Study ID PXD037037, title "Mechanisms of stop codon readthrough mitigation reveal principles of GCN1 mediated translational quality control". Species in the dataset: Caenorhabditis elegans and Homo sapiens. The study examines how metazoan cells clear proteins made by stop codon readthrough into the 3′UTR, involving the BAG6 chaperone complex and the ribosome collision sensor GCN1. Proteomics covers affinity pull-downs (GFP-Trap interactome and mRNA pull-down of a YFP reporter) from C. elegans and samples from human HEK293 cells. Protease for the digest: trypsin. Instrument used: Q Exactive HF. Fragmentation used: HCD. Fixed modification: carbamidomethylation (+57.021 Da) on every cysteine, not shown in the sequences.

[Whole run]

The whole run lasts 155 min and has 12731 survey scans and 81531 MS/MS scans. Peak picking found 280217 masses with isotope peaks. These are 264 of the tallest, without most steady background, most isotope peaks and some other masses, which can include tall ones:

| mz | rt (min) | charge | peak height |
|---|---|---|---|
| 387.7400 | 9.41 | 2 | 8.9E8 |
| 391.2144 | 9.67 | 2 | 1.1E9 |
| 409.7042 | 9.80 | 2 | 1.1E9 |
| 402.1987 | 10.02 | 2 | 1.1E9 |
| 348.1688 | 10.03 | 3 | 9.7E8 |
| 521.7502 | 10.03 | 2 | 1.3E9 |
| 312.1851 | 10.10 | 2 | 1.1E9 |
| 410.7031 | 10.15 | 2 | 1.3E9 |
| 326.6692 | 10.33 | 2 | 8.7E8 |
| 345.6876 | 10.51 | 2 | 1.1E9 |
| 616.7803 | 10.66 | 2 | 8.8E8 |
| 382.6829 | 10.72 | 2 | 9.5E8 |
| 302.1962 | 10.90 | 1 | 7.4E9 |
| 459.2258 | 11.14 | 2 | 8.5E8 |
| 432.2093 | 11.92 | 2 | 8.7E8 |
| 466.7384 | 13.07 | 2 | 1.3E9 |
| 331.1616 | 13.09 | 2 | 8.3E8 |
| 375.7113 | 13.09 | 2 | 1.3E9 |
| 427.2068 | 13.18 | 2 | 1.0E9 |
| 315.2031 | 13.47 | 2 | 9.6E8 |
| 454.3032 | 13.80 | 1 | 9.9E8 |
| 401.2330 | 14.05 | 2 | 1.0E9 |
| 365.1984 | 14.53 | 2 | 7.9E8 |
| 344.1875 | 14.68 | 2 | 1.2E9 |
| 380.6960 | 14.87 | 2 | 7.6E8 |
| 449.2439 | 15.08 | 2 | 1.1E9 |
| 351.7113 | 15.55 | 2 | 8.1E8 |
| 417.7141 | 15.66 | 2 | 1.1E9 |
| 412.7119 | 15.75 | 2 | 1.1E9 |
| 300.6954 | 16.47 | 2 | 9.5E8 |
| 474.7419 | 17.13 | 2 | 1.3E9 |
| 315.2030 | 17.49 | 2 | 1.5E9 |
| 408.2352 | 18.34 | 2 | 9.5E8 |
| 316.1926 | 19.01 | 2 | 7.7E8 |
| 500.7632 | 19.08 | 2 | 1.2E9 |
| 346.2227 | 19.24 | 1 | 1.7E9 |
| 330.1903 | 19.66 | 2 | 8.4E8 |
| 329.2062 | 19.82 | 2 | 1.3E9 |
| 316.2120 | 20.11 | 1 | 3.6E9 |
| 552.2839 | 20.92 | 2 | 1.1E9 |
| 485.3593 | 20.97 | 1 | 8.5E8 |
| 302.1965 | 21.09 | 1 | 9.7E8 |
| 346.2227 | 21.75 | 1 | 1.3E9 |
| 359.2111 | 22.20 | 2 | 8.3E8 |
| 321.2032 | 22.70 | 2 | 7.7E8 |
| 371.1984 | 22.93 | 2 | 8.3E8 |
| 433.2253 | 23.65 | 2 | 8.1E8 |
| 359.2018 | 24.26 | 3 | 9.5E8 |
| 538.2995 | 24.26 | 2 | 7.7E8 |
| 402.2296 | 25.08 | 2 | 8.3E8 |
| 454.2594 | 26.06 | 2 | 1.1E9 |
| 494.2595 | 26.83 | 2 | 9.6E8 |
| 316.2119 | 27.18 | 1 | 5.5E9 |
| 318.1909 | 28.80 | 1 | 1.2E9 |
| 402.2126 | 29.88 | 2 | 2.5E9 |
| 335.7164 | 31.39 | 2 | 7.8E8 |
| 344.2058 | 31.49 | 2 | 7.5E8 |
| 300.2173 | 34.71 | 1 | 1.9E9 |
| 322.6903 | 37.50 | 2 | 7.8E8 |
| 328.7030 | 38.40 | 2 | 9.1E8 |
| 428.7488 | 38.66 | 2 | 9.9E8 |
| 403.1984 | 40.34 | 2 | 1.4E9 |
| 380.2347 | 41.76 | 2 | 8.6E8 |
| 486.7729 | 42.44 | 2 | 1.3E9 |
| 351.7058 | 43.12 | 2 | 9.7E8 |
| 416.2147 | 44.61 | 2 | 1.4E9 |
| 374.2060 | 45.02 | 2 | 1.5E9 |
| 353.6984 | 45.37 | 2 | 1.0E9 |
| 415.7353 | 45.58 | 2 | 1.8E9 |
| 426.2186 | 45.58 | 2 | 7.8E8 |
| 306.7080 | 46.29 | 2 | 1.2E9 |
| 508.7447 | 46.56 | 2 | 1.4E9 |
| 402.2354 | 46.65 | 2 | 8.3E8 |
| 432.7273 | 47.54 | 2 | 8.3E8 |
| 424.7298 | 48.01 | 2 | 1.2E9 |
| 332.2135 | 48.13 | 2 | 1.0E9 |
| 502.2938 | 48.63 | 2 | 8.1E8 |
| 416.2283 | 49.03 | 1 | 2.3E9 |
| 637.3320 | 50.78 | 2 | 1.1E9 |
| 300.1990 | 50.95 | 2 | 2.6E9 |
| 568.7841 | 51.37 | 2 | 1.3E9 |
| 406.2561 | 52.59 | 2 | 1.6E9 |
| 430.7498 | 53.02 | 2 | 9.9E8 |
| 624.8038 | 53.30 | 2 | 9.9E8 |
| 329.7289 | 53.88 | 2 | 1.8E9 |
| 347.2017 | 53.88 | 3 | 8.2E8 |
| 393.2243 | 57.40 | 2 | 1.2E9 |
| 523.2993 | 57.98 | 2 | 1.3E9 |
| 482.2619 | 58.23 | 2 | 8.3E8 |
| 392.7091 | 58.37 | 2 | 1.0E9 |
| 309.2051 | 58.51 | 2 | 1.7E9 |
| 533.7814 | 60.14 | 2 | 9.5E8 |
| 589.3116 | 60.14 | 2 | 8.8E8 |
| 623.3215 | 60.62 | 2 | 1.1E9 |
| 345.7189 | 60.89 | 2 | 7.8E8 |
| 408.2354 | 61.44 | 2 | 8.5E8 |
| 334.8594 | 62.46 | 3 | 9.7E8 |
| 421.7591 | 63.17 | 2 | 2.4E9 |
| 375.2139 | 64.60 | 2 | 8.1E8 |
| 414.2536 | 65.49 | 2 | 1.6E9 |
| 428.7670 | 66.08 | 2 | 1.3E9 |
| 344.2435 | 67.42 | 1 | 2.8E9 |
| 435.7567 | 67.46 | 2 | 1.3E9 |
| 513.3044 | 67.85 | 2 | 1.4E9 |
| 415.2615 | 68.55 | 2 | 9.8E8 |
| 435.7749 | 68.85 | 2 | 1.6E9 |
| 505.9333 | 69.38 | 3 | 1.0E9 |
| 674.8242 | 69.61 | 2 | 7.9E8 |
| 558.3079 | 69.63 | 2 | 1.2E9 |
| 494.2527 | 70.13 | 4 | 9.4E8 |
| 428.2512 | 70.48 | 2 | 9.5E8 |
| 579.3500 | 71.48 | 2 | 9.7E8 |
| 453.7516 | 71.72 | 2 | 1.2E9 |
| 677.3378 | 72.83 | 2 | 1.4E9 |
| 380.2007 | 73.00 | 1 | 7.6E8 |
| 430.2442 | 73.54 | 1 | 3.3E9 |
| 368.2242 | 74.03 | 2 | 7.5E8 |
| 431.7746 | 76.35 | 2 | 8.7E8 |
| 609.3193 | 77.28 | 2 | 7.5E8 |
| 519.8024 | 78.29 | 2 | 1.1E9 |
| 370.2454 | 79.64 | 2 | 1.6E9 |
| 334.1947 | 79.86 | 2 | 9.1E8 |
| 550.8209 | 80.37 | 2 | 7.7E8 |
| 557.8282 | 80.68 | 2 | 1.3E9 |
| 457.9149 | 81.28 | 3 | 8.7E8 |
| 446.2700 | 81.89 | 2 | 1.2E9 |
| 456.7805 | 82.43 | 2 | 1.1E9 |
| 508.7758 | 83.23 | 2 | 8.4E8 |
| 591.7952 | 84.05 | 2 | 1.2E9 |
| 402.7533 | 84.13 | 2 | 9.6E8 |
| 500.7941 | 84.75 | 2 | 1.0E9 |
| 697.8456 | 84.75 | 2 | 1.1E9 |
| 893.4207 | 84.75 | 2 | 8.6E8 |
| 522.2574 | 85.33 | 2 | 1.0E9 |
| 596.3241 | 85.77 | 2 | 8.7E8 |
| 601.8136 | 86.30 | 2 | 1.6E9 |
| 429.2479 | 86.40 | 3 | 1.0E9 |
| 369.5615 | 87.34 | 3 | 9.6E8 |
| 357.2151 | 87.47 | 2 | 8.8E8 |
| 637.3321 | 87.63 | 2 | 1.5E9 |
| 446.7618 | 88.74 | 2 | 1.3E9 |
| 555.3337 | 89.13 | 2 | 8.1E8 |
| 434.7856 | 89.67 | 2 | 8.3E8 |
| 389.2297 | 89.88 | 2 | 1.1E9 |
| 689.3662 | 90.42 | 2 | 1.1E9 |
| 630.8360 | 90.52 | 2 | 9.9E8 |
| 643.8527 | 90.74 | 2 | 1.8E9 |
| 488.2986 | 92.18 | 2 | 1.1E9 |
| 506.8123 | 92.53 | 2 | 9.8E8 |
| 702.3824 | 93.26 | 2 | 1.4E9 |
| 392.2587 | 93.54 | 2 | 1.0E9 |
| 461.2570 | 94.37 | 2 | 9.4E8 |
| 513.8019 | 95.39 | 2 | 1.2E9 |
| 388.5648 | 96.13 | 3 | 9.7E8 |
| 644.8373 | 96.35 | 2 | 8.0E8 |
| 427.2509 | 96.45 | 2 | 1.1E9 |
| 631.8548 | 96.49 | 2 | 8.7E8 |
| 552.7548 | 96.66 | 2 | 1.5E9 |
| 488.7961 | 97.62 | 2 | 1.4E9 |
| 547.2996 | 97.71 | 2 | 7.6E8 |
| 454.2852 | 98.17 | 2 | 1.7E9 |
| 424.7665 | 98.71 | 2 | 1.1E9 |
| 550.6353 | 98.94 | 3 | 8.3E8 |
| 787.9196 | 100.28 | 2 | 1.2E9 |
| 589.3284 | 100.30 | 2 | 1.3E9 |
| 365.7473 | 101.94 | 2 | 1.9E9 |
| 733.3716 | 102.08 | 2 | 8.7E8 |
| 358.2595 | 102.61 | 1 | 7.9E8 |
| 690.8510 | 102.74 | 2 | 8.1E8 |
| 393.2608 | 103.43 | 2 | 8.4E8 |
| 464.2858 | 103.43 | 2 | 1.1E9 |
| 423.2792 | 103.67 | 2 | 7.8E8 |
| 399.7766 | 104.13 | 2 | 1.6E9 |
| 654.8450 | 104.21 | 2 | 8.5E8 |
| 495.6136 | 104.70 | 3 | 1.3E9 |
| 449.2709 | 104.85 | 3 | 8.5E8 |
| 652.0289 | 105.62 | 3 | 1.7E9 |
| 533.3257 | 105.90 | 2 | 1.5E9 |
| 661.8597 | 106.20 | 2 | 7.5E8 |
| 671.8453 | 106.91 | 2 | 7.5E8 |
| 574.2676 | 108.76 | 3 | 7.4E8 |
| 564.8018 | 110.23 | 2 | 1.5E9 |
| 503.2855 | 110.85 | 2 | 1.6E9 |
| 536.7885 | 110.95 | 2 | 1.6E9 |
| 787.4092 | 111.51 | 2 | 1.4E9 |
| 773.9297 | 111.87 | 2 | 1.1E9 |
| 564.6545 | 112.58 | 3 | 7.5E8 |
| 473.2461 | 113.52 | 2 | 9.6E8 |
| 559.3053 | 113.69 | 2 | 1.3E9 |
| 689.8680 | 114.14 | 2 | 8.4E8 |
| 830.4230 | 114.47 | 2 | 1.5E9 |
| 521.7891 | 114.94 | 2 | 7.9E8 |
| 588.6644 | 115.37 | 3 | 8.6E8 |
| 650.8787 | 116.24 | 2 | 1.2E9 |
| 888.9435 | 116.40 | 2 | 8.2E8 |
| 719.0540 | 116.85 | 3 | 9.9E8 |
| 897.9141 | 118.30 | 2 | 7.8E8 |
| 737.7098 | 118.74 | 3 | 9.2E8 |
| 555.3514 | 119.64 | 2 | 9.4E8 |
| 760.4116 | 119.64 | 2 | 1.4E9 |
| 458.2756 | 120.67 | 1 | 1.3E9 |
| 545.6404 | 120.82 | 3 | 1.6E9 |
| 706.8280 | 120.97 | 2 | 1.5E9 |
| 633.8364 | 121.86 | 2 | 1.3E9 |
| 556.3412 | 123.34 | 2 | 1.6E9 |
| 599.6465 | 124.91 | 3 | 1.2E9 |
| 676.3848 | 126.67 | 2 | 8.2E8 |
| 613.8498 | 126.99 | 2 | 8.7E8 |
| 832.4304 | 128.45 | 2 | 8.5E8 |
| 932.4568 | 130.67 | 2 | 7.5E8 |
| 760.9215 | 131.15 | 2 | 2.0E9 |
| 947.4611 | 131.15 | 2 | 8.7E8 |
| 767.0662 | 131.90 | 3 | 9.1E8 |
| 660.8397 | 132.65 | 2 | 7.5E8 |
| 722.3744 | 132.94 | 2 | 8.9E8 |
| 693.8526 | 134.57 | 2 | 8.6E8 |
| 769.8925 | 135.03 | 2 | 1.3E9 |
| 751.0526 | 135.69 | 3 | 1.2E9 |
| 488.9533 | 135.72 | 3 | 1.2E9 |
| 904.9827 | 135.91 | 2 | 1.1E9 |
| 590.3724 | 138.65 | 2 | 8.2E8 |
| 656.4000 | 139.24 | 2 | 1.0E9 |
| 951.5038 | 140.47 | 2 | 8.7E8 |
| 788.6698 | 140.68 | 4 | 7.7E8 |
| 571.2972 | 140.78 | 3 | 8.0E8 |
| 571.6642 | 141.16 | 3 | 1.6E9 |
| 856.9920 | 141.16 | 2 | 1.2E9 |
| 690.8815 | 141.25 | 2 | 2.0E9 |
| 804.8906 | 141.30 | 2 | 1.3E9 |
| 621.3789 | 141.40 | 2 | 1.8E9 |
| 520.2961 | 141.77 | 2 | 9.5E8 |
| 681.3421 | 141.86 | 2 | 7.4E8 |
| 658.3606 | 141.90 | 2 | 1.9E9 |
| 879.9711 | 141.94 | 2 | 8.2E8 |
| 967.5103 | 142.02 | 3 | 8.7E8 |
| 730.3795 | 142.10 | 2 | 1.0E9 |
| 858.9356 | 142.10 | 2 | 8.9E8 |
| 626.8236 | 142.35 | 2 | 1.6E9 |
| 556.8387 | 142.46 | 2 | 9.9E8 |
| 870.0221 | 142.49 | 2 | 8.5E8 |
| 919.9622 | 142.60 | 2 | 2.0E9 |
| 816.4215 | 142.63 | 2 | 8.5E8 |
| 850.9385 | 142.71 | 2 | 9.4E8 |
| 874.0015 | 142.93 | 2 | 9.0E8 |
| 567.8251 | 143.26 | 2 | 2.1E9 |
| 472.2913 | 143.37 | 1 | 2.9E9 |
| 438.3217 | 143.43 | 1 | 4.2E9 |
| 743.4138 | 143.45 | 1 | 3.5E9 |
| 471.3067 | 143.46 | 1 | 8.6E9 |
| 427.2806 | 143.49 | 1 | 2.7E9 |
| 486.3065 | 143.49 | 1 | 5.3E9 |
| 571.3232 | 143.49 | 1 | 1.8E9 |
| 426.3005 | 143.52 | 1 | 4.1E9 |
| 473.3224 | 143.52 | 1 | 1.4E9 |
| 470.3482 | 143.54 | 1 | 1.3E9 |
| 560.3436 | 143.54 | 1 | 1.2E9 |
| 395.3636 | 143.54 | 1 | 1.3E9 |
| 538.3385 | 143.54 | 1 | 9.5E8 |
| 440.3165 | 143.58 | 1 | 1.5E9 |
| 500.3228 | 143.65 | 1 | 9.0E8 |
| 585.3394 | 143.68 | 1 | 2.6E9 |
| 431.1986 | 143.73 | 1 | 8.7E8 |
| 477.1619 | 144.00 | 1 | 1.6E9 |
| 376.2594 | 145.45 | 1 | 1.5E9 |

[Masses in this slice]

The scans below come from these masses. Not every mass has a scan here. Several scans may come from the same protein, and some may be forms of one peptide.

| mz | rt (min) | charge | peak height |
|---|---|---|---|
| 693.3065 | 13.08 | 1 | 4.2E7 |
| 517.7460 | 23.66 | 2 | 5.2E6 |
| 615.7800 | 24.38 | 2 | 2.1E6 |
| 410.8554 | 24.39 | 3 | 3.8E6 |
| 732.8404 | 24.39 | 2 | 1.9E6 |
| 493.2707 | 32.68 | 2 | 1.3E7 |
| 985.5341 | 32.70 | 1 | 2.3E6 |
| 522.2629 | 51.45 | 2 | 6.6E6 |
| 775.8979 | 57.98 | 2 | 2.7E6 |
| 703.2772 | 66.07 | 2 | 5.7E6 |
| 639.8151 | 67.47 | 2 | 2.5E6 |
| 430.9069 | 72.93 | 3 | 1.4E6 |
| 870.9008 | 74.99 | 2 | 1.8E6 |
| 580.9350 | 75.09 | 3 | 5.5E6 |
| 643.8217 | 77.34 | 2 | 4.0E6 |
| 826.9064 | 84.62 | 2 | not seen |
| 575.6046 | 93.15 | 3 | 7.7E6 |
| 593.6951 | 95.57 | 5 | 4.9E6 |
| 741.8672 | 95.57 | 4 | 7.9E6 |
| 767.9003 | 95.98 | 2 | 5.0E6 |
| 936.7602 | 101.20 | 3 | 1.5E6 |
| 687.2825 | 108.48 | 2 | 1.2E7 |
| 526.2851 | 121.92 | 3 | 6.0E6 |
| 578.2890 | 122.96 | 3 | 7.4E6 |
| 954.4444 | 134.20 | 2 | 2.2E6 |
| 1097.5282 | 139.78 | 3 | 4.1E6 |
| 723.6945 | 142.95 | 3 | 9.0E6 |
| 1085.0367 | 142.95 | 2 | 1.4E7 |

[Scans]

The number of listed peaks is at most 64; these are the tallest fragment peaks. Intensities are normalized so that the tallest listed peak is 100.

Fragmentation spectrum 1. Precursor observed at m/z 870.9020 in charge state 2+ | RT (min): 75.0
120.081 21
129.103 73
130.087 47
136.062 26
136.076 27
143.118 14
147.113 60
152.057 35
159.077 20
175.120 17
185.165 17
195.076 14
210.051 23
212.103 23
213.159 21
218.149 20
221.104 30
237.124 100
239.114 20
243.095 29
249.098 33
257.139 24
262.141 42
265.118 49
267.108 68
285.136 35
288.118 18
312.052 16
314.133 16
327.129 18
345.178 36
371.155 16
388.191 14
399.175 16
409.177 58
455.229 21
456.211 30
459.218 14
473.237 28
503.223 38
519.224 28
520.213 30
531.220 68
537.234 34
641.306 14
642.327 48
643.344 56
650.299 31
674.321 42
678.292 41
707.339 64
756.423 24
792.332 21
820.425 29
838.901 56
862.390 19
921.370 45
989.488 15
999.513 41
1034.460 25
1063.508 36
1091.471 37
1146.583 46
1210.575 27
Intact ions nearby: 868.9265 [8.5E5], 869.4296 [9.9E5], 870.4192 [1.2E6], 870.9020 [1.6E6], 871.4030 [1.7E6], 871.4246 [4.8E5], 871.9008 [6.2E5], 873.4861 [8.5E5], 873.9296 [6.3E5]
Top candidate: TYEHFNEIGIQM[Oxidation]DK 0.99
Marked peaks: 120.081 is imm. F | 129.103 is y1-H2O | 130.087 is y1-NH3 | 136.076 is imm. Y | 147.113 is y1 | 237.124 is a2 | 239.114 is int EH-CO | 249.098 is int EH-H2O | 257.139 is int HF-CO | 262.141 is y2 | 265.118 is b2 | 267.108 is int EH | 285.136 is int HF | 345.178 is y3-CH4SO | 399.175 is int HFN | 409.177 is y3 | 473.237 is y4-CH4SO | 503.223 is a4 | 519.224 is y4-H2O | 520.213 is y4-NH3 | 531.220 is b4 | 537.234 is y4 | 642.327 is y11-CH4SO^2 | 643.344 is y6-CH4SO | 674.321 is y11^2 | 678.292 is b5 | 707.339 is y6 | 756.423 is y7-CH4SO | 792.332 is b6 | 820.425 is y7 | 838.901 is precursor-CH4SO^2 | 862.390 is precursor-NH3^2 | 921.370 is b7 | 999.513 is y9-CH4SO | 1034.460 is b8 | 1063.508 is y9 | 1091.471 is b9 | 1146.583 is y10-CH4SO | 1210.575 is y10

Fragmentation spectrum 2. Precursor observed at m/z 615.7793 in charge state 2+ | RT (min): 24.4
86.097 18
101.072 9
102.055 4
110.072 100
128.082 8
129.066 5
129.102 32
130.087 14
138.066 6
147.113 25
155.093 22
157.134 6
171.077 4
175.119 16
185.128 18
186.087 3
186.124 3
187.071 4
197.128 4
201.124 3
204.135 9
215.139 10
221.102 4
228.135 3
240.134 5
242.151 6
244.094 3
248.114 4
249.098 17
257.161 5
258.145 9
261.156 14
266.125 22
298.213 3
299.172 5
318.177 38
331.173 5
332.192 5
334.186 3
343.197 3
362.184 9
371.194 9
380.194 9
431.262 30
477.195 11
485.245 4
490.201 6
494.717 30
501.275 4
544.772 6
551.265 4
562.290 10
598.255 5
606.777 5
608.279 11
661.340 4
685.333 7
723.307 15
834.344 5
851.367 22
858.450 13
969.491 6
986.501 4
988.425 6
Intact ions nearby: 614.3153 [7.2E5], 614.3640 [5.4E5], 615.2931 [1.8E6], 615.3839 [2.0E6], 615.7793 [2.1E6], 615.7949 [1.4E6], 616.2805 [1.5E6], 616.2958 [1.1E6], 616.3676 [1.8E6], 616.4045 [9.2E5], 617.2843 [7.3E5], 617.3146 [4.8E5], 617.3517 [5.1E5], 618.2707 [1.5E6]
Top candidate: EIHQDTW[Dioxidation]NR 0.85 / none of these 0.15
Marked peaks: 86.097 is imm. L/I | 101.072 is imm. Q | 102.055 is a1 | 110.072 is imm. H | 175.119 is y1 | 215.139 is a2 | 362.184 is b3-H2O | 380.194 is b3 | 490.201 is y3-NH3 | 494.717 is y7^2 | 606.777 is precursor-H2O^2 | 608.279 is y4 | 723.307 is y5 | 834.344 is y6-NH3 | 851.367 is y6 | 988.425 is y7

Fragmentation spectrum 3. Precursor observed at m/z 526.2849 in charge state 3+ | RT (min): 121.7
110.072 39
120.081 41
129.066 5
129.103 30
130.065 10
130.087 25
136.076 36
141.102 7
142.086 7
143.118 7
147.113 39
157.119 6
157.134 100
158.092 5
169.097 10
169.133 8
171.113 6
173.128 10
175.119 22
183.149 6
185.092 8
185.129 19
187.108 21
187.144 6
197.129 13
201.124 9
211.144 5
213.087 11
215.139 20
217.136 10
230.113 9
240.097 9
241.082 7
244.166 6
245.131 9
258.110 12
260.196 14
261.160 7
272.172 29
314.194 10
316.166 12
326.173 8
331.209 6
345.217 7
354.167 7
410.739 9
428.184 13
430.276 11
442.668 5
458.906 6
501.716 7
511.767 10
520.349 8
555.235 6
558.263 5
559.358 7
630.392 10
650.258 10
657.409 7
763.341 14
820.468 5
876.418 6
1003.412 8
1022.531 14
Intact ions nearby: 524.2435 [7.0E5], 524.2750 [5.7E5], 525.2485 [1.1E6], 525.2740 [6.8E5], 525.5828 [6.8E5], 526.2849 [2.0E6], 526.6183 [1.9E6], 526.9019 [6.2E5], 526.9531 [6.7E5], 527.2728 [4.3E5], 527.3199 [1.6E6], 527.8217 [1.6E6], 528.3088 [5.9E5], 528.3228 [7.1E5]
Top candidate: AIQEISDYHFLIK 0.99
Marked peaks: 110.072 is imm. H | 120.081 is imm. F | 129.103 is y1-H2O | 130.087 is y1-NH3 | 136.076 is imm. Y | 147.113 is y1 | 157.134 is a2 | 173.128 is int IS-CO | 185.129 is b2 | 187.144 is y3^2 | 201.124 is int IS | 230.113 is int QE-CO | 240.097 is int QE-H2O | 258.110 is int QE | 260.196 is y2 | 261.160 is int FL | 410.739 is y6^2 | 511.767 is y8^2 | 520.349 is y4 | 657.409 is y5 | 820.468 is y6 | 1022.531 is y8

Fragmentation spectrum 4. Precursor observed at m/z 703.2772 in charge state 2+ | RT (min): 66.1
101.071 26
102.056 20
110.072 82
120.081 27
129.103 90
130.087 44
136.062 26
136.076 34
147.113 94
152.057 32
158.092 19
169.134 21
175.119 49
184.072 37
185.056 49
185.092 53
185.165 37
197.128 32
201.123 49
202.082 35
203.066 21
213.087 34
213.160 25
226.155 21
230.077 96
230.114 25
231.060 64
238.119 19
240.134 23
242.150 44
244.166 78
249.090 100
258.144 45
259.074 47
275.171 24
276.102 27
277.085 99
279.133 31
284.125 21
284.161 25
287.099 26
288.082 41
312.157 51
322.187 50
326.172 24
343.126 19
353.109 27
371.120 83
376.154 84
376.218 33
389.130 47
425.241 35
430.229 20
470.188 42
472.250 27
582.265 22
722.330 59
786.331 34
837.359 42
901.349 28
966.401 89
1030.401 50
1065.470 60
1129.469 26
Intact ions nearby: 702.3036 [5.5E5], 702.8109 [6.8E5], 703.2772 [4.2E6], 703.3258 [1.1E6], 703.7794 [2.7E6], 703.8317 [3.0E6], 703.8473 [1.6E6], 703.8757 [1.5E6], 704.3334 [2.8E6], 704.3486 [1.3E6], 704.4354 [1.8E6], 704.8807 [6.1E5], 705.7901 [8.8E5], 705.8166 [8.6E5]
Top candidate: M[Oxidation]EVEDGM[Oxidation]MEFR 0.90 / M[Oxidation]EVEDGMM[Oxidation]EFR 0.10
These differ only in where the modification sits.
Marked peaks (best match): 102.056 is imm. E | 120.081 is imm. F | 158.092 is y1-NH3 | 175.119 is y1 | 213.087 is b2-CH4SO | 249.090 is a2 | 259.074 is b2-H2O | 277.085 is b2 | 312.157 is b3-CH4SO | 322.187 is y2 | 376.154 is b3 | 582.265 is y4 | 722.330 is y6-CH4SO | 786.331 is y6 | 837.359 is y7-CH4SO | 901.349 is y7 | 966.401 is y8-CH4SO | 1030.401 is y8 | 1065.470 is y9-CH4SO | 1129.469 is y9

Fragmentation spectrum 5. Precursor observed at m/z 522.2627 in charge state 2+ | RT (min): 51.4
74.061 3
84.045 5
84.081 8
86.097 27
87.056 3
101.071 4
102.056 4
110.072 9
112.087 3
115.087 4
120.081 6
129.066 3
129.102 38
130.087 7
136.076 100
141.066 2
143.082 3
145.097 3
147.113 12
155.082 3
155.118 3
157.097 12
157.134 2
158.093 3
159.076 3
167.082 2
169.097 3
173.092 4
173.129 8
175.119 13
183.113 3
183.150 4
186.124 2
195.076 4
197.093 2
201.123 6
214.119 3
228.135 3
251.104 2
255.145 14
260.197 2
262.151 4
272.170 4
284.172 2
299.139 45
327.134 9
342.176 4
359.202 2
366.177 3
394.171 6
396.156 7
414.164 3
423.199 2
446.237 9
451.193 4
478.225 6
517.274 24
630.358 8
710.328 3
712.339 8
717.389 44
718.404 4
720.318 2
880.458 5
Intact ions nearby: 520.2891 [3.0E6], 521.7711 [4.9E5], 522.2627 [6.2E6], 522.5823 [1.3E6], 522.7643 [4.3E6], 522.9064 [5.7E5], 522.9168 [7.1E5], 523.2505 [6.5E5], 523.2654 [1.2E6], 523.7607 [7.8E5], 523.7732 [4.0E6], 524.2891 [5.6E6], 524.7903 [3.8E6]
Top candidate: YYSIASSPR 0.99
Marked peaks: 86.097 is imm. L/I | 112.087 is imm. R-NH3 | 136.076 is imm. Y | 141.066 is int AS-H2O | 158.093 is y1-NH3 | 159.076 is int AS | 173.129 is int SI-CO | 175.119 is y1 | 183.113 is int SI-H2O | 201.123 is int SI | 251.104 is int YS | 255.145 is y2-NH3 | 272.170 is y2 | 299.139 is a2 | 327.134 is b2 | 342.176 is y3-NH3 | 359.202 is y3 | 396.156 is b3-H2O | 414.164 is b3 | 446.237 is y4 | 517.274 is y5 | 630.358 is y6 | 717.389 is y7 | 880.458 is y8

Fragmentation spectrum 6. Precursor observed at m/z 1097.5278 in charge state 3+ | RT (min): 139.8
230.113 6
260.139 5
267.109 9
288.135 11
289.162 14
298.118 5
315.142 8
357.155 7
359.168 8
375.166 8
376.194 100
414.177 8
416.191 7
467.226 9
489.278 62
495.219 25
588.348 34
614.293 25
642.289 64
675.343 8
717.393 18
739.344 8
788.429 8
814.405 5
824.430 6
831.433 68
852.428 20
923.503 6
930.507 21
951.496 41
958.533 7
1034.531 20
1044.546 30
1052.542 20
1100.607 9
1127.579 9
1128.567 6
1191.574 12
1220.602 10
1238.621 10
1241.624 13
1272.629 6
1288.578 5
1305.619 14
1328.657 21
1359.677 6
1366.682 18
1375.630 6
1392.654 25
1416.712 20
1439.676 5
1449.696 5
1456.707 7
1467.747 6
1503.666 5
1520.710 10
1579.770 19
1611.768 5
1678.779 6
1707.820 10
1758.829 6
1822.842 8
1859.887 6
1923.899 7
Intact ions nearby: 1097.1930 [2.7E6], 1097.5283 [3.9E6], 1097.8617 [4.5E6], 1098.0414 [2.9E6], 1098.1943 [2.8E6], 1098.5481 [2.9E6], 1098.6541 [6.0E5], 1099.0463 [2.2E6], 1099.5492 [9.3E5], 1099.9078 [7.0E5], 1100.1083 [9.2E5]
Top candidate: LDEHFPLVTWQTGSGTQSNM[Oxidation]NVNEVISNR selected as M+1 0.99
Marked peaks: 230.113 is int QT | 260.139 is int TW-CO | 267.109 is int EH | 288.135 is int TW | 289.162 is y2 | 359.168 is y3-NH3 | 376.194 is y3 | 414.177 is int EHF | 416.191 is int TWQ | 467.226 is a4 | 489.278 is y4 | 495.219 is b4 | 588.348 is y5 | 614.293 is a5 | 642.289 is b5 | 717.393 is y6 | 739.344 is b6 | 814.405 is y7-NH3 | 824.430 is a7 | 831.433 is y7 | 852.428 is b7 | 923.503 is a8 | 930.507 is y8 | 951.496 is b8 | 1034.531 is b9-H2O | 1044.546 is y9 | 1052.542 is b9 | 1127.579 is y10-CH4SO | 1191.574 is y10 | 1220.602 is b10-H2O | 1238.621 is b10 | 1241.624 is y11-CH4SO | 1305.619 is y11 | 1328.657 is y12-CH4SO | 1366.682 is b11 | 1375.630 is y12-NH3 | 1392.654 is y12 | 1456.707 is y13-CH4SO | 1467.747 is b12 | 1520.710 is y13 | 1611.768 is b14 | 1678.779 is y15 | 1758.829 is y17-CH4SO | 1822.842 is y17 | 1859.887 is y18-CH4SO | 1923.899 is y18

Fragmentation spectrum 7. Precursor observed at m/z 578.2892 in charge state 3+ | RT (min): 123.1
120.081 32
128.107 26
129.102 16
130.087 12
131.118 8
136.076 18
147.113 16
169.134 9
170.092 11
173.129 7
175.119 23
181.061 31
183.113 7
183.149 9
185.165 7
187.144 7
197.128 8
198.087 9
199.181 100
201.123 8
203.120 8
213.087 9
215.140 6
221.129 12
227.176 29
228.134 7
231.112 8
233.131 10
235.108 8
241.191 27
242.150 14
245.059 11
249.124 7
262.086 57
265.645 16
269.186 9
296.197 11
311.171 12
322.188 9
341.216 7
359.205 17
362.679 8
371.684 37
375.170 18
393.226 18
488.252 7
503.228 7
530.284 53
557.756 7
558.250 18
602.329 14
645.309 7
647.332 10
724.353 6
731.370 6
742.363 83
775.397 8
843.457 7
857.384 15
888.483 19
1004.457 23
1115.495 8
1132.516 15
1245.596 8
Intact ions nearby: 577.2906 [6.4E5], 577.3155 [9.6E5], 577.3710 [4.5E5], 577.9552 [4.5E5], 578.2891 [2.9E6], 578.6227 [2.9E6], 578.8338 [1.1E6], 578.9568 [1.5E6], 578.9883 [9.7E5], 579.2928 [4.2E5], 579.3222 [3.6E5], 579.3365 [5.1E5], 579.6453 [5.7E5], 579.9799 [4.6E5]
Top candidate: LINM[Oxidation]LQFDPDHAFR 0.99
Marked peaks: 120.081 is imm. F | 175.119 is y1 | 199.181 is a2 | 213.087 is int DP | 227.176 is b2 | 228.134 is int IN | 242.150 is int LQ | 262.086 is int NM[Oxidation] | 265.645 is y4^2 | 322.188 is y2 | 341.216 is b3 | 362.679 is y6-H2O^2 | 371.684 is y6^2 | 375.170 is int INM[Oxidation] | 393.226 is y3 | 488.252 is b4 | 503.228 is int NM[Oxidation]LQ | 530.284 is y4 | 557.756 is y9-H2O^2 | 558.250 is y9-NH3^2 | 645.309 is y5 | 724.353 is y6-H2O | 742.363 is y6 | 857.384 is y7 | 1004.457 is y8 | 1115.495 is y9-NH3 | 1132.516 is y9 | 1245.596 is y10

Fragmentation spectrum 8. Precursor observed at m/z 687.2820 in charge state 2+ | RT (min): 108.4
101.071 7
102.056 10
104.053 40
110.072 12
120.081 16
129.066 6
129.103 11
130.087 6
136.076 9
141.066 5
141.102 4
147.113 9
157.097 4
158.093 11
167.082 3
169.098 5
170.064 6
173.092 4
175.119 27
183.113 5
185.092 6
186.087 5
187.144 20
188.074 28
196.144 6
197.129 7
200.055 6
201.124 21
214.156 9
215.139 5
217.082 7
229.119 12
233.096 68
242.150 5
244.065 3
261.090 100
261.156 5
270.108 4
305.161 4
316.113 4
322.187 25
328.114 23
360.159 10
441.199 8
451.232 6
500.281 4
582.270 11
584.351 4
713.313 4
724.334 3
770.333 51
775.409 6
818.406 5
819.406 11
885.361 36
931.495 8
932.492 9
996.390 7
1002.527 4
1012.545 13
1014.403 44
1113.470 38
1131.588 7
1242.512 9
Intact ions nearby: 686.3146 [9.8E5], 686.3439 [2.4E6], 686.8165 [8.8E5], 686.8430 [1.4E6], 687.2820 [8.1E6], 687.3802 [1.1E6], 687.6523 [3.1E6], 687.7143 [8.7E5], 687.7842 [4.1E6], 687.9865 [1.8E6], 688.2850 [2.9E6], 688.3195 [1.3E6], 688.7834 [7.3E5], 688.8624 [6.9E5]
Against scan 4, this peptide measures about 31.99 Da lighter. Recurring here: scan 4's y1, y2 and y4.
Top candidate: MEVEDGMMEFR 0.99
Marked peaks: 102.056 is imm. E | 104.053 is imm. M | 120.081 is imm. F | 158.093 is y1-NH3 | 175.119 is y1 | 201.124 is int EV-CO | 229.119 is int EV | 233.096 is a2 | 261.090 is b2 | 305.161 is y2-NH3 | 322.187 is y2 | 360.159 is b3 | 451.232 is y3 | 582.270 is y4 | 713.313 is y5 | 770.333 is y6 | 885.361 is y7 | 996.390 is y8-H2O | 1014.403 is y8 | 1113.470 is y9 | 1242.512 is y10

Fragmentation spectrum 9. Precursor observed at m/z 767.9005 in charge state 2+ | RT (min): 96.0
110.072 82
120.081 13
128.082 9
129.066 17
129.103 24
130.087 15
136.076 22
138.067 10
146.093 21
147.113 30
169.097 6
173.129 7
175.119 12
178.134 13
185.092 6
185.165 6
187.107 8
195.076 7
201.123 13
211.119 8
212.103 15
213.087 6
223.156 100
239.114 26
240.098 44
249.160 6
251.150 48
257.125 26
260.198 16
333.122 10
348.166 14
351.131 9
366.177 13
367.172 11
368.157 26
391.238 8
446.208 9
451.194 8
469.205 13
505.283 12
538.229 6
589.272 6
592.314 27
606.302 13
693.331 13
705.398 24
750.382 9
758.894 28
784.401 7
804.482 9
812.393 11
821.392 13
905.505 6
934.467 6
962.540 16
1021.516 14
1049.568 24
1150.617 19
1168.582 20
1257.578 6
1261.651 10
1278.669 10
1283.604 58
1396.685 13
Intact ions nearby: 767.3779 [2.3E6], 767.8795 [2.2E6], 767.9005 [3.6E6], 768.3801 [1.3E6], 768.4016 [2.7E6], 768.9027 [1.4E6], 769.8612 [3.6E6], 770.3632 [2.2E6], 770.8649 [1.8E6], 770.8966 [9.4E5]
Top candidate: QQQTSGTVLSNMIK 0.99
Marked peaks: 129.103 is y1-H2O | 130.087 is y1-NH3 | 147.113 is y1 | 239.114 is b2-H2O | 240.098 is b2-NH3 | 257.125 is b2 | 260.198 is y2 | 333.122 is int SNM | 367.172 is b3-H2O | 368.157 is b3-NH3 | 391.238 is y3 | 446.208 is int LSNM | 469.205 is b4-NH3 | 505.283 is y4 | 592.314 is y5 | 705.398 is y6 | 758.894 is precursor-H2O^2 | 812.393 is b8-H2O | 962.540 is y9 | 1049.568 is y10 | 1150.617 is y11 | 1261.651 is y12-NH3 | 1278.669 is y12

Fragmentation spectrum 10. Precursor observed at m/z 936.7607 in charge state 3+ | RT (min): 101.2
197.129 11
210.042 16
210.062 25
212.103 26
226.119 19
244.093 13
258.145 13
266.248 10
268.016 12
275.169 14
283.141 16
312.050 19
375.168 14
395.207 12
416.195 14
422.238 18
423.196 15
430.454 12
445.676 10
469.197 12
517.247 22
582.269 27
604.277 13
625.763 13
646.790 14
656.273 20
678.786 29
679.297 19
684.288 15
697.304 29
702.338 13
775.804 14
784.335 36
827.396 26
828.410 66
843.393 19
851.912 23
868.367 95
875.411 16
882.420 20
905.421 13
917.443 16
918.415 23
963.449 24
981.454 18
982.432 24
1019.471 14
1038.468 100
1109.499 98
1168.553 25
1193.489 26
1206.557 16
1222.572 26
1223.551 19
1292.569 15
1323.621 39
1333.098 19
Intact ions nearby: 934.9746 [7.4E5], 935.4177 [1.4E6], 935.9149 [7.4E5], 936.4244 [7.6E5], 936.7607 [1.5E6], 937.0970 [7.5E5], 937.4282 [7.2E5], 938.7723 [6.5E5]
Top candidate: AGGP[Oxidation]GMAATHDPNYQTLAGIGNDCFQK selected as M+1 0.50 / AGGPGM[Oxidation]AATHDPNYQTLAGIGNDCFQK selected as M+1 0.35 / none of these 0.15
These differ only in where the modification sits.
Marked peaks (best match): 212.103 is int PN | 258.145 is y2-NH3 | 275.169 is y2 | 375.168 is int PNY | 422.238 is y3 | 582.269 is y4 | 678.786 is b14^2 | 679.297 is y5-H2O | 697.304 is y5 | 784.335 is b16-H2O^2 | 868.367 is y7 | 963.449 is y8-H2O | 981.454 is y8 | 1038.468 is y9 | 1109.499 is y10 | 1193.489 is b13 | 1222.572 is y11 | 1323.621 is y12

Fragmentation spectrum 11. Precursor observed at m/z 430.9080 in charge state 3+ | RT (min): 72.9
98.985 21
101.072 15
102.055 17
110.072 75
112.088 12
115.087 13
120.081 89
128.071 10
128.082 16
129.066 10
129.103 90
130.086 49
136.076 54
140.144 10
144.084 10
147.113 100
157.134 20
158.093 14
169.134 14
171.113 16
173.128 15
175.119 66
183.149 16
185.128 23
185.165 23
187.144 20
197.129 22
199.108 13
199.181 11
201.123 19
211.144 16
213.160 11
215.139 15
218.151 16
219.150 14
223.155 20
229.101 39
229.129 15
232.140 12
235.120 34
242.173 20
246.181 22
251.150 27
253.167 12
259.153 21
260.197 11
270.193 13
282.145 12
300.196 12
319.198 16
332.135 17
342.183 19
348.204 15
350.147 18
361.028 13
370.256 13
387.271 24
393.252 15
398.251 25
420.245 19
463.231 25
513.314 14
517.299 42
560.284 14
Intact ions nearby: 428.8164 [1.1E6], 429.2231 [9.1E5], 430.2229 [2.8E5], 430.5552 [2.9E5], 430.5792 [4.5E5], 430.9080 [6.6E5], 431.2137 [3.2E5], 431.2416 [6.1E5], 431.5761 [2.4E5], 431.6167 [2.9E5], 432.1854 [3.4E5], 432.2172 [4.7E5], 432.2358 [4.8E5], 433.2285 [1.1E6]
Top candidate: DPHIPLTPTTAK 0.99
Marked peaks: 110.072 is imm. H | 129.103 is y1-H2O | 130.086 is y1-NH3 | 147.113 is y1 | 201.123 is y2-NH3 | 218.151 is y2 | 259.153 is y5^2 | 319.198 is y3 | 332.135 is b3-H2O | 348.204 is int PHI | 350.147 is b3 | 420.245 is y4 | 463.231 is b4 | 517.299 is y5 | 560.284 is b5

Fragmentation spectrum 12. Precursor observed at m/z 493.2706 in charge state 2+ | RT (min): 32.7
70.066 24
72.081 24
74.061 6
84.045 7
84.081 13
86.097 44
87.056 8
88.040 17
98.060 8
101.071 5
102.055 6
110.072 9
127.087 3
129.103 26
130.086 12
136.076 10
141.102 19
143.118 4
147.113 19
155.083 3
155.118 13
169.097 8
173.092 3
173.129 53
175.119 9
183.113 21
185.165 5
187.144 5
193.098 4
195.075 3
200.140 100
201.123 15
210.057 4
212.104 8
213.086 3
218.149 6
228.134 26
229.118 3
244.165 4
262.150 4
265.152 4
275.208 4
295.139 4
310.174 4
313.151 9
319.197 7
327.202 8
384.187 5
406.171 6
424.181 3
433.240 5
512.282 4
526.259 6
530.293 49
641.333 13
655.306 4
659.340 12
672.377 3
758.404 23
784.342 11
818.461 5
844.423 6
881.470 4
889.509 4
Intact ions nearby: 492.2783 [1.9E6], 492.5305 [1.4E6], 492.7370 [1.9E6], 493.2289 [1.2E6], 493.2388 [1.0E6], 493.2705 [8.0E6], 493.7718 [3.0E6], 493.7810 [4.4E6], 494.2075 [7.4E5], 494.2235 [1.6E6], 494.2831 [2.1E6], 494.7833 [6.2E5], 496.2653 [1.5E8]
Top candidate: NLVEPNTAK 0.99
Marked peaks: 70.066 is imm. P | 72.081 is imm. V | 74.061 is imm. T | 84.045 is imm. E-H2O | 84.081 is imm. K-NH3 | 86.097 is imm. L/I | 87.056 is a1 | 102.055 is imm. E | 129.103 is y1-H2O | 130.086 is y1-NH3 | 147.113 is y1 | 155.083 is int TA-H2O | 173.092 is int TA | 200.140 is a2 | 201.123 is y2-NH3 | 212.104 is int PN | 218.149 is y2 | 228.134 is b2 | 229.118 is int VE | 295.139 is int PNT-H2O | 310.174 is b3-NH3 | 313.151 is int PNT | 319.197 is y3 | 327.202 is b3 | 384.187 is int PNTA | 433.240 is y4 | 512.282 is y5-H2O | 530.293 is y5 | 659.340 is y6 | 758.404 is y7

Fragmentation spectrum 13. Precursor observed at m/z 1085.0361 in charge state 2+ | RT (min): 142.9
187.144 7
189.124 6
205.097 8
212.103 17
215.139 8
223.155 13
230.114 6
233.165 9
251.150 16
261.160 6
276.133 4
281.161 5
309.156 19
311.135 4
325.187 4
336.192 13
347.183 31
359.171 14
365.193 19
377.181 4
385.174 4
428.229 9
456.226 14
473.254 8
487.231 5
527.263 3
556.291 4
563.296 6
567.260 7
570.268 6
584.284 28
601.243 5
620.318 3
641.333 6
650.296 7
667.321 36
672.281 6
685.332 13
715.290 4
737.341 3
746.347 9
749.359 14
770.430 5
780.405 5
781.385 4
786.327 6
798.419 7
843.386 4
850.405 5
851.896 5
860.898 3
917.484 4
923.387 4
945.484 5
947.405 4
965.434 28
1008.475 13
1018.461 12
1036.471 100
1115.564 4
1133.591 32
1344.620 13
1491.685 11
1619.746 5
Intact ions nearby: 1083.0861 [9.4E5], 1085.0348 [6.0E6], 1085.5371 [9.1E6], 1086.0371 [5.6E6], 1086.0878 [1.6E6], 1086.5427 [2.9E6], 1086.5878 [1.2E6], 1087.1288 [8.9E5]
Top candidate: HINPTGETDAPPNFQTLFGI 0.99
Marked peaks: 187.144 is int TL-CO | 189.124 is y2 | 205.097 is int FG | 212.103 is int NP | 215.139 is int TL | 223.155 is a2 | 230.114 is int QT | 233.165 is int LF-CO | 251.150 is b2 | 261.160 is int LF | 276.133 is int FQ | 309.156 is int PPN | 325.187 is int INP | 336.192 is y3 | 347.183 is b3-H2O | 359.171 is int PNF | 365.193 is b3 | 377.181 is int FQT | 385.174 is int PTGE | 456.226 is int PPNF | 487.231 is int PNFQ | 563.296 is b5 | 567.260 is b11^2 | 584.284 is int PPNFQ | 601.243 is int PTGETD | 620.318 is b6 | 685.332 is int PPNFQT | 737.341 is b14-H2O^2 | 746.347 is b14^2 | 749.359 is b7 | 850.405 is b8 | 851.896 is b16-H2O^2 | 860.898 is b16^2 | 965.434 is b9 | 1008.475 is a10 | 1018.461 is b10-H2O | 1036.471 is b10 | 1133.591 is y10 | 1344.620 is b13 | 1491.685 is b14 | 1619.746 is b15

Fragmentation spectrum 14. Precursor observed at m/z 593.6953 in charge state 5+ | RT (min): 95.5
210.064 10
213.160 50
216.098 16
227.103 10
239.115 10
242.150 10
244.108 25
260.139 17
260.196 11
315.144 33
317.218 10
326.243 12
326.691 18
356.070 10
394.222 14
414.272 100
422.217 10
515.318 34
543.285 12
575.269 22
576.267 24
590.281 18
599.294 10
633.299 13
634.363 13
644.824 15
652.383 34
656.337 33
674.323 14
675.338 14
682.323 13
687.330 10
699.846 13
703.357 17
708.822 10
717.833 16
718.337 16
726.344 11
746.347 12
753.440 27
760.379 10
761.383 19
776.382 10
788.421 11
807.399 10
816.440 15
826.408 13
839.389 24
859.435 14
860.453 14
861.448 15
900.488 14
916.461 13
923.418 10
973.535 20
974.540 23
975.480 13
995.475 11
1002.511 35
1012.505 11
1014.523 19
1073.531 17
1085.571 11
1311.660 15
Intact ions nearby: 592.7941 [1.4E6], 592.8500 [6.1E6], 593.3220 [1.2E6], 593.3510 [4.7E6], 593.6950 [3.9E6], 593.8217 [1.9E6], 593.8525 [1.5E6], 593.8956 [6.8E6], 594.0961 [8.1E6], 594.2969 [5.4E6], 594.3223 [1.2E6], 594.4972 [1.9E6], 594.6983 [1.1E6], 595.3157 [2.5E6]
Top candidate: TTWGAVGHGALYHSQSPEANFTHTPGLK 0.90
Marked peaks: 242.150 is int GAL | 260.196 is y2 | 315.144 is int WGA | 317.218 is y3 | 326.691 is y6^2 | 414.272 is y4 | 515.318 is y5 | 543.285 is y10^2 | 590.281 is precursor-NH3^5 | 599.294 is y11-NH3^2 | 634.363 is y6-H2O | 652.383 is y6 | 656.337 is y12^2 | 699.846 is y13^2 | 753.440 is y7 | 807.399 is y15^2 | 859.435 is y25^3 | 900.488 is y8 | 1014.523 is y9 | 1085.571 is y10 | 1311.660 is y12

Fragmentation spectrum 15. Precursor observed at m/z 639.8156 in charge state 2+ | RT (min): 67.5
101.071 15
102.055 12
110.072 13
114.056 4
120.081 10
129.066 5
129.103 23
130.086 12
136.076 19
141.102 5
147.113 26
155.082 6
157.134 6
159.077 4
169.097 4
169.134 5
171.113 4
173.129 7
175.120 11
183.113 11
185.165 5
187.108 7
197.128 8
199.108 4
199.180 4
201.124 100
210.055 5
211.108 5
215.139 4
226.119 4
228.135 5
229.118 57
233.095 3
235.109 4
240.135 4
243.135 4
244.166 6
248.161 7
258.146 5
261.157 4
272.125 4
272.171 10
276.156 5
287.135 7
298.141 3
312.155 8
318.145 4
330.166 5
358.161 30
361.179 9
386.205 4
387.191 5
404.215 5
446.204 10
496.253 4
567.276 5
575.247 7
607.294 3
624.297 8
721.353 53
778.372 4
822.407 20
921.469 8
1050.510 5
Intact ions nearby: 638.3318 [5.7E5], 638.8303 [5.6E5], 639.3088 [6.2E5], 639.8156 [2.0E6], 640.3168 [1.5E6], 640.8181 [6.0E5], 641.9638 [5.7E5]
Top candidate: DLEVTPGYQEK 0.99
Marked peaks: 101.071 is imm. Q | 102.055 is imm. E | 129.103 is y1-H2O | 130.086 is y1-NH3 | 136.076 is imm. Y | 147.113 is y1 | 155.082 is int PG | 171.113 is int TP-CO | 199.108 is int TP | 201.124 is a2 | 211.108 is b2-H2O | 215.139 is int LE-CO | 229.118 is b2 | 243.135 is int LE | 258.146 is y2-H2O | 276.156 is y2 | 318.145 is int PGY | 330.166 is a3 | 358.161 is b3 | 361.179 is y6^2 | 386.205 is y3-H2O | 387.191 is y3-NH3 | 404.215 is y3 | 446.204 is int PGYQ | 567.276 is y4 | 575.247 is int PGYQE | 624.297 is y5 | 721.353 is y6 | 822.407 is y7 | 921.469 is y8 | 1050.510 is y9

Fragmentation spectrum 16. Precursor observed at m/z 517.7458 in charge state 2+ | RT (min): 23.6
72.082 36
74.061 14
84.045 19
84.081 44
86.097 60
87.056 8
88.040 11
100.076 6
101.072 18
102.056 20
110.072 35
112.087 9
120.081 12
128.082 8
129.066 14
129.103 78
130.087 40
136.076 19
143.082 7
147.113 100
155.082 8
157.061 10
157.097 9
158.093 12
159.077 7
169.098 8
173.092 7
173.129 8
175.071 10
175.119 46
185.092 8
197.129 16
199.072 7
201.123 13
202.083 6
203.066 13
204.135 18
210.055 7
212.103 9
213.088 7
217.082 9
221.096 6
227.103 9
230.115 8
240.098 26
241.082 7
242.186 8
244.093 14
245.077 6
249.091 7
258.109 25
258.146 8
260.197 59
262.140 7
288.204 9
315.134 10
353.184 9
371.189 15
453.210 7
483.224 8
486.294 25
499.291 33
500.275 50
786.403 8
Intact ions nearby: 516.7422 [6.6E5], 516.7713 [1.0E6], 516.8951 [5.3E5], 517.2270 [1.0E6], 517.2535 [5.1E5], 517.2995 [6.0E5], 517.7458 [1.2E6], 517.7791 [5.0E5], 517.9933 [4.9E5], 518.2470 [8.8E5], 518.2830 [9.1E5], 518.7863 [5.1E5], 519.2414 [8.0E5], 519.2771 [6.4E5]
Top candidate: M[Oxidation]TANDPELK 0.75 / none of these 0.25
Marked peaks: 74.061 is imm. T | 84.045 is imm. E-H2O | 84.081 is imm. K-NH3 | 86.097 is imm. L/I | 87.056 is imm. N | 88.040 is imm. D | 102.056 is imm. E | 129.103 is y1-H2O | 130.087 is y1-NH3 | 147.113 is y1 | 185.092 is b2-CH4SO | 221.096 is a2 | 242.186 is y2-H2O | 249.091 is b2 | 260.197 is y2 | 486.294 is y4 | 786.403 is y7

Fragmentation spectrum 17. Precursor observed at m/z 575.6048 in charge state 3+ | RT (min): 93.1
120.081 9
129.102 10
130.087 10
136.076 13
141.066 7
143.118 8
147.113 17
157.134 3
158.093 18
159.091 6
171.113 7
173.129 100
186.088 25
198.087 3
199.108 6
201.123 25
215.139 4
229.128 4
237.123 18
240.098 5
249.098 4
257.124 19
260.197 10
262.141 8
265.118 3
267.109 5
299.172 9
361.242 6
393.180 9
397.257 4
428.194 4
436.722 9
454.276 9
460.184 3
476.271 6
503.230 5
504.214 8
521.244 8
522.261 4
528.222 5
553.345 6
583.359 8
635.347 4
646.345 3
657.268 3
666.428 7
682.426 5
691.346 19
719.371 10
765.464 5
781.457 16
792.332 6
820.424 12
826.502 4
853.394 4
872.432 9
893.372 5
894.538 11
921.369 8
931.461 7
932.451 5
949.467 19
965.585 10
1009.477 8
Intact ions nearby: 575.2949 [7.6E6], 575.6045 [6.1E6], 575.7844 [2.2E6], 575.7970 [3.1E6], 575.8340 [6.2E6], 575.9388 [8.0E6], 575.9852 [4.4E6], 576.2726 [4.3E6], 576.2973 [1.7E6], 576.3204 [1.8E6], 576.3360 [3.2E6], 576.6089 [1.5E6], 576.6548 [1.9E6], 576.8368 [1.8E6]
Relative to scan 1, the neutral mass is about 16.00 Da lighter. Shared peaks include that scan's b2, b6, b7, y1 and y2. Moved by the same mass: that scan's y3 to 393.180, y4 to 521.244, y6 to 691.346.
Top candidate: TYEHFNEIGIQMDK 0.99
Marked peaks: 120.081 is imm. F | 129.102 is y1-H2O | 130.087 is y1-NH3 | 136.076 is imm. Y | 147.113 is y1 | 237.123 is a2 | 262.141 is y2 | 265.118 is b2 | 299.172 is int GIQ | 393.180 is y3 | 503.230 is y4-H2O | 504.214 is y4-NH3 | 521.244 is y4 | 528.222 is int EHFN | 691.346 is y6 | 792.332 is b6 | 921.369 is b7
Probable co-eluting peptide: IRELAVTAPEDAAELK, 3+, precursor 575.99. Ions: 260.197 is y2 | 583.359 is b5 | 646.345 is y6 | 682.426 is b6 | 872.432 is y8

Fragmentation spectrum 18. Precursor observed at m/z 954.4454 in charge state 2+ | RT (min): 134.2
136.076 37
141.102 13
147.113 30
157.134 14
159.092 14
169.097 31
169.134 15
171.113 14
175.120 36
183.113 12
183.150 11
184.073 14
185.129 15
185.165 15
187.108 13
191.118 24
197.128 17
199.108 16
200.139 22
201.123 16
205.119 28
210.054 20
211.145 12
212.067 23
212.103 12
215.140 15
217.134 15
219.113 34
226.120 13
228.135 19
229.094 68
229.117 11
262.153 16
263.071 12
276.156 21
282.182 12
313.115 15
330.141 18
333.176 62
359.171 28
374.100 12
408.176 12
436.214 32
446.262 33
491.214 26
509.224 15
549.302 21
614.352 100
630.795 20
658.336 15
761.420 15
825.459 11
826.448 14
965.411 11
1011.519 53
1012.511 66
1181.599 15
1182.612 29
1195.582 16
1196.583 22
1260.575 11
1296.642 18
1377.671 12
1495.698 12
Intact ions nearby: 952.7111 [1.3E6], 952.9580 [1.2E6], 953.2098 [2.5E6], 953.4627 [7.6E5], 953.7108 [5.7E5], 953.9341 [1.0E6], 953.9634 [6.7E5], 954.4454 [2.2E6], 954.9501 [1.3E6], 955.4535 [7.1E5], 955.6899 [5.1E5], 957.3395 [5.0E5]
Top candidate: FAEDM[Oxidation]DGIGEYLLSSSR selected as M+2 0.90
Marked peaks: 136.076 is imm. Y | 175.120 is y1 | 191.118 is a2 | 219.113 is b2 | 228.135 is int GIG | 262.153 is y2 | 330.141 is b3-H2O | 436.214 is y4 | 549.302 is y5 | 825.459 is y7 | 1011.519 is y9 | 1181.599 is y11 | 1182.612 is y11 13C | 1296.642 is y12

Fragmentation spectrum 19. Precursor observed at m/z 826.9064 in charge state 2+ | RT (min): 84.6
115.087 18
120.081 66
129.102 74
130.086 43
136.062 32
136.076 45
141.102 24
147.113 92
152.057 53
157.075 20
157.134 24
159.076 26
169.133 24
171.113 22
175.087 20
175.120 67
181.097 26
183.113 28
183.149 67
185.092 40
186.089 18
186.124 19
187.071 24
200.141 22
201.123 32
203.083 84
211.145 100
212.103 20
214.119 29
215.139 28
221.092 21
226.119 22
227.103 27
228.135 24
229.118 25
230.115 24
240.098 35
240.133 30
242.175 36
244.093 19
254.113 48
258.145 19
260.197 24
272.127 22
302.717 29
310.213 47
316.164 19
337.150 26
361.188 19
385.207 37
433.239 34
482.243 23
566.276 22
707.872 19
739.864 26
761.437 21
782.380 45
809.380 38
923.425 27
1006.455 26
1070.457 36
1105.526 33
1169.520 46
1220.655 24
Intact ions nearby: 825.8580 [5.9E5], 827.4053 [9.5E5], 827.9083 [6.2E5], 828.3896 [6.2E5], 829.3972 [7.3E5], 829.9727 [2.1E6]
Top candidate: SSPLVVM[Oxidation]NGFGDGTQK 0.99
Marked peaks: 120.081 is imm. F | 129.102 is y1-H2O | 130.086 is y1-NH3 | 147.113 is y1 | 254.113 is b3-H2O | 258.145 is y2-NH3 | 272.127 is b3 | 310.213 is int PLV | 385.207 is b4 | 433.239 is y4 | 707.872 is y14-CH4SO^2 | 739.864 is y14^2 | 809.380 is y8 | 923.425 is y9 | 1006.455 is y10-CH4SO | 1070.457 is y10 | 1105.526 is b11 | 1169.520 is y11

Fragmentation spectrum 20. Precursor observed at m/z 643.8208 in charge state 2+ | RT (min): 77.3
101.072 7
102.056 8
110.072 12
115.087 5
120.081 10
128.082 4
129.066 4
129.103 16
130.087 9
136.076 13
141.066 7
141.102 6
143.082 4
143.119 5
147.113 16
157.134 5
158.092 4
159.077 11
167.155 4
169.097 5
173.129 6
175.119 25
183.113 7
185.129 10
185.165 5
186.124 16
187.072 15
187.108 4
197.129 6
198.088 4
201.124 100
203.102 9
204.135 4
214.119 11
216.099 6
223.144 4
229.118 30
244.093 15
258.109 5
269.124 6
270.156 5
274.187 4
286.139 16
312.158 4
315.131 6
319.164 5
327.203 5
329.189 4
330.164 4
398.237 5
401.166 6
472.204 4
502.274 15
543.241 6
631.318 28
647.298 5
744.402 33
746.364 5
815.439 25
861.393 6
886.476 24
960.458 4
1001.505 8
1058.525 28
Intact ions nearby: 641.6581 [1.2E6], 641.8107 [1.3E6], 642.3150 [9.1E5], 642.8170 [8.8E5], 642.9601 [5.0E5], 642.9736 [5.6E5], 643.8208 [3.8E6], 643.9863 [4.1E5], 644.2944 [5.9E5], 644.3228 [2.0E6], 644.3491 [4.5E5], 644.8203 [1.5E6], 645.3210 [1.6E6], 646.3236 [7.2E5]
Top candidate: DLGDAALENNVR 0.99
Marked peaks: 102.056 is imm. E | 115.087 is int AA-CO | 143.082 is int AA | 157.134 is int AL-CO | 158.092 is y1-NH3 | 159.077 is int DA-CO | 175.119 is y1 | 185.129 is int AL | 186.124 is int NV-CO | 187.072 is int DA | 201.124 is a2 | 214.119 is int NV | 216.099 is int EN-CO | 229.118 is b2 | 244.093 is int EN | 258.109 is int DAA | 274.187 is y2 | 286.139 is b3 | 315.131 is int GDAA | 401.166 is b4 | 472.204 is b5 | 502.274 is y4 | 543.241 is b6 | 631.318 is y5 | 744.402 is y6 | 815.439 is y7 | 886.476 is y8 | 1001.505 is y9 | 1058.525 is y10

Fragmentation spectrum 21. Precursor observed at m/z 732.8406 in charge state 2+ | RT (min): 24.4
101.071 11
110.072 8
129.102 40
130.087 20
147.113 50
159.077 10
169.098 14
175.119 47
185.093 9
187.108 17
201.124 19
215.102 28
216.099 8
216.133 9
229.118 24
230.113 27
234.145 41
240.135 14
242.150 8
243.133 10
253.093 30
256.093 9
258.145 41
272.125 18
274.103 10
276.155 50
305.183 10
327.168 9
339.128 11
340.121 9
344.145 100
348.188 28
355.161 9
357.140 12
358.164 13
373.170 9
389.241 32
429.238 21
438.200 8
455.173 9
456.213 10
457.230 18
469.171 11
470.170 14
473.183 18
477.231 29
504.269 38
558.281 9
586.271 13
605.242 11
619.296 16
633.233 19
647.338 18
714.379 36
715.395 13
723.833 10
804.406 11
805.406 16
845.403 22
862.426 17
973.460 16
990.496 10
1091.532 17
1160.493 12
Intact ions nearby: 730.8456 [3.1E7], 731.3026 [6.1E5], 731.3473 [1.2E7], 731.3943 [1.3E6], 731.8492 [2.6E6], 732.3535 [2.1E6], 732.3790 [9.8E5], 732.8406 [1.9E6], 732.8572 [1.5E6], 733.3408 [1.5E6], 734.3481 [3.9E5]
Top candidate: RANEEWGTSEASK 0.90
Marked peaks: 129.102 is y1-H2O | 130.087 is y1-NH3 | 147.113 is y1 | 216.133 is y2-H2O | 234.145 is y2 | 305.183 is y3 | 723.833 is precursor-H2O^2 | 1160.493 is b10
Probable co-eluting peptide: VDGTTQQSGIENSK, 2+, precursor 732.35. Ions: 215.102 is b2 | 272.125 is b3 | 348.188 is y3 | 373.170 is b4 | 477.231 is y4 | 647.338 is y6 | 862.426 is y8 | 1091.532 is y10

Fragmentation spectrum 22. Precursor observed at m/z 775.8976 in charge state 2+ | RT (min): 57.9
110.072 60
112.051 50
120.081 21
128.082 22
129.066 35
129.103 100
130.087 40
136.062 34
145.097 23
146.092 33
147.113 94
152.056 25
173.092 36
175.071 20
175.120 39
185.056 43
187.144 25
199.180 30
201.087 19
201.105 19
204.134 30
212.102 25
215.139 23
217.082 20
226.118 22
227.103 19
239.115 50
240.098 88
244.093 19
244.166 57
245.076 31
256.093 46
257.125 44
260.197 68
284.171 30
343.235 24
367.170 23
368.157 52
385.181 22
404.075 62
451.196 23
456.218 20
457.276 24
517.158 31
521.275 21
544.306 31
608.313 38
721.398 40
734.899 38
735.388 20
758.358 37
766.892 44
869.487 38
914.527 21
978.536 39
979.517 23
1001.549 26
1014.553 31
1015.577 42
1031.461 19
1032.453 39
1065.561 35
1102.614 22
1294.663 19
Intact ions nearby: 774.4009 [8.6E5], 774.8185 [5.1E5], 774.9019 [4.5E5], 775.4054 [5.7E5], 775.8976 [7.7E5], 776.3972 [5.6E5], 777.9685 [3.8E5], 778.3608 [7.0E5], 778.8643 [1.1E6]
Against scan 9, this peptide measures about 15.99 Da heavier. Recurring here: scan 9's b2, y1 and y2. Shifted by that mass: that scan's y4 to 521.275, y5 to 608.313, y6 to 721.398, y9 to 978.536, y10 to 1065.561.
Top candidate: QQQTSGTVLSNM[Oxidation]IK 0.99
Marked peaks: 129.103 is y1-H2O | 130.087 is y1-NH3 | 147.113 is y1 | 239.115 is b2-H2O | 240.098 is b2-NH3 | 257.125 is b2 | 260.197 is y2 | 343.235 is y3-CH4SO | 367.170 is b3-H2O | 368.157 is b3-NH3 | 385.181 is b3 | 457.276 is y4-CH4SO | 521.275 is y4 | 544.306 is y5-CH4SO | 608.313 is y5 | 721.398 is y6 | 766.892 is precursor-H2O^2 | 914.527 is y9-CH4SO | 978.536 is y9 | 1065.561 is y10 | 1102.614 is y11-CH4SO | 1294.663 is y12

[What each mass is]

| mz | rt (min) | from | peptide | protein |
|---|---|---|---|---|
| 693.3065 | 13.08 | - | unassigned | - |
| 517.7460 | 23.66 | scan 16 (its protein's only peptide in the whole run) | M[Oxidation]TANDPELK (uncertain) | C35D10.1, if the peptide is right (rests on one peptide) |
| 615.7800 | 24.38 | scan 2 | EIHQDTW[Dioxidation]NR | col-140 |
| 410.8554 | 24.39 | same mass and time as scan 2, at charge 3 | EIHQDTW[Dioxidation]NR | col-140 |
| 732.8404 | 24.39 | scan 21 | RANEEWGTSEASK | lpd-6 |
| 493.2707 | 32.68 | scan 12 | NLVEPNTAK | lpd-6 |
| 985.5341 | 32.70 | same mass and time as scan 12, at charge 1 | NLVEPNTAK | lpd-6 |
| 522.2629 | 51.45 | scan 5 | YYSIASSPR | emb-8 |
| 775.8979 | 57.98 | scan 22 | QQQTSGTVLSNM[Oxidation]IK | Ribosome biogenesis protein NSA2 homolog (G5EFH0) |
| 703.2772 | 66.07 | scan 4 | M[Oxidation]EVEDGM[Oxidation]MEFR (site uncertain) | col-140 |
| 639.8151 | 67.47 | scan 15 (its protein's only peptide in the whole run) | DLEVTPGYQEK | NADH dehydrogenase [ubiquinone] 1 alpha subcomplex subunit 12 (E8MDW0) (rests on one peptide) |
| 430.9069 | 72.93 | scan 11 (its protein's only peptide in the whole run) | DPHIPLTPTTAK | C13G5.2 (rests on one peptide) |
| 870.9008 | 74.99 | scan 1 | TYEHFNEIGIQM[Oxidation]DK | emb-8 |
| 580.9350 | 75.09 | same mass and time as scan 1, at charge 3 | TYEHFNEIGIQM[Oxidation]DK | emb-8 |
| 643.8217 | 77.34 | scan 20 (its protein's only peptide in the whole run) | DLGDAALENNVR | bra-2 (rests on one peptide) |
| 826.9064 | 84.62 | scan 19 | SSPLVVM[Oxidation]NGFGDGTQK | lpd-6 |
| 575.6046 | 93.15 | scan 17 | TYEHFNEIGIQMDK | emb-8 |
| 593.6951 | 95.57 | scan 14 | TTWGAVGHGALYHSQSPEANFTHTPGLK | bckd-1b |
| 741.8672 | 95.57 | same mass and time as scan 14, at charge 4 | TTWGAVGHGALYHSQSPEANFTHTPGLK | bckd-1b |
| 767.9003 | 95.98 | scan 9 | QQQTSGTVLSNMIK | Ribosome biogenesis protein NSA2 homolog (G5EFH0) |
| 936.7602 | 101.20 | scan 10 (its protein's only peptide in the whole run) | AGGP[Oxidation]GMAATHDPNYQTLAGIGNDCFQK selected as M+1 (site uncertain) | C03C11.1 (rests on one peptide) |
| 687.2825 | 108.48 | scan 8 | MEVEDGMMEFR | col-140 |
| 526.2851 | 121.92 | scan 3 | AIQEISDYHFLIK | ugt-49 |
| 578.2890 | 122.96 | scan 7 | LINM[Oxidation]LQFDPDHAFR | emb-8 |
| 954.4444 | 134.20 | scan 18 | FAEDM[Oxidation]DGIGEYLLSSSR selected as M+2 | ugt-49 |
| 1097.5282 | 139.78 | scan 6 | LDEHFPLVTWQTGSGTQSNM[Oxidation]NVNEVISNR selected as M+1 | fum-1 |
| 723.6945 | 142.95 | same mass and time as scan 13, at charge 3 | HINPTGETDAPPNFQTLFGI | col-140 |
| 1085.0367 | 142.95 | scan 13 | HINPTGETDAPPNFQTLFGI | col-140 |

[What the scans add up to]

- Scans 1, 5, 7 and 17: 3 peptides of NADPH--cytochrome P450 reductase (emb-8, Q09590). These scans cover residues 170-183, 326-339 and 447-455 of its 662 residues.
- Scans 2, 4, 8 and 13: 3 peptides of Nematode cuticle collagen N-terminal domain-containing protein (col-140, Q19813). These scans cover residues 35-54 and 59-78 of its 289 residues.
- Scans 3 and 18: 2 peptides of UDP-glucuronosyltransferase (ugt-49, Q17399). These scans cover residues 79-95 and 314-326 of its 525 residues.
- Scans 12, 19 and 21: 3 peptides of Brix domain-containing protein (lpd-6, O44991). These scans cover residues 79-87, 164-179 and 425-437 of its 573 residues.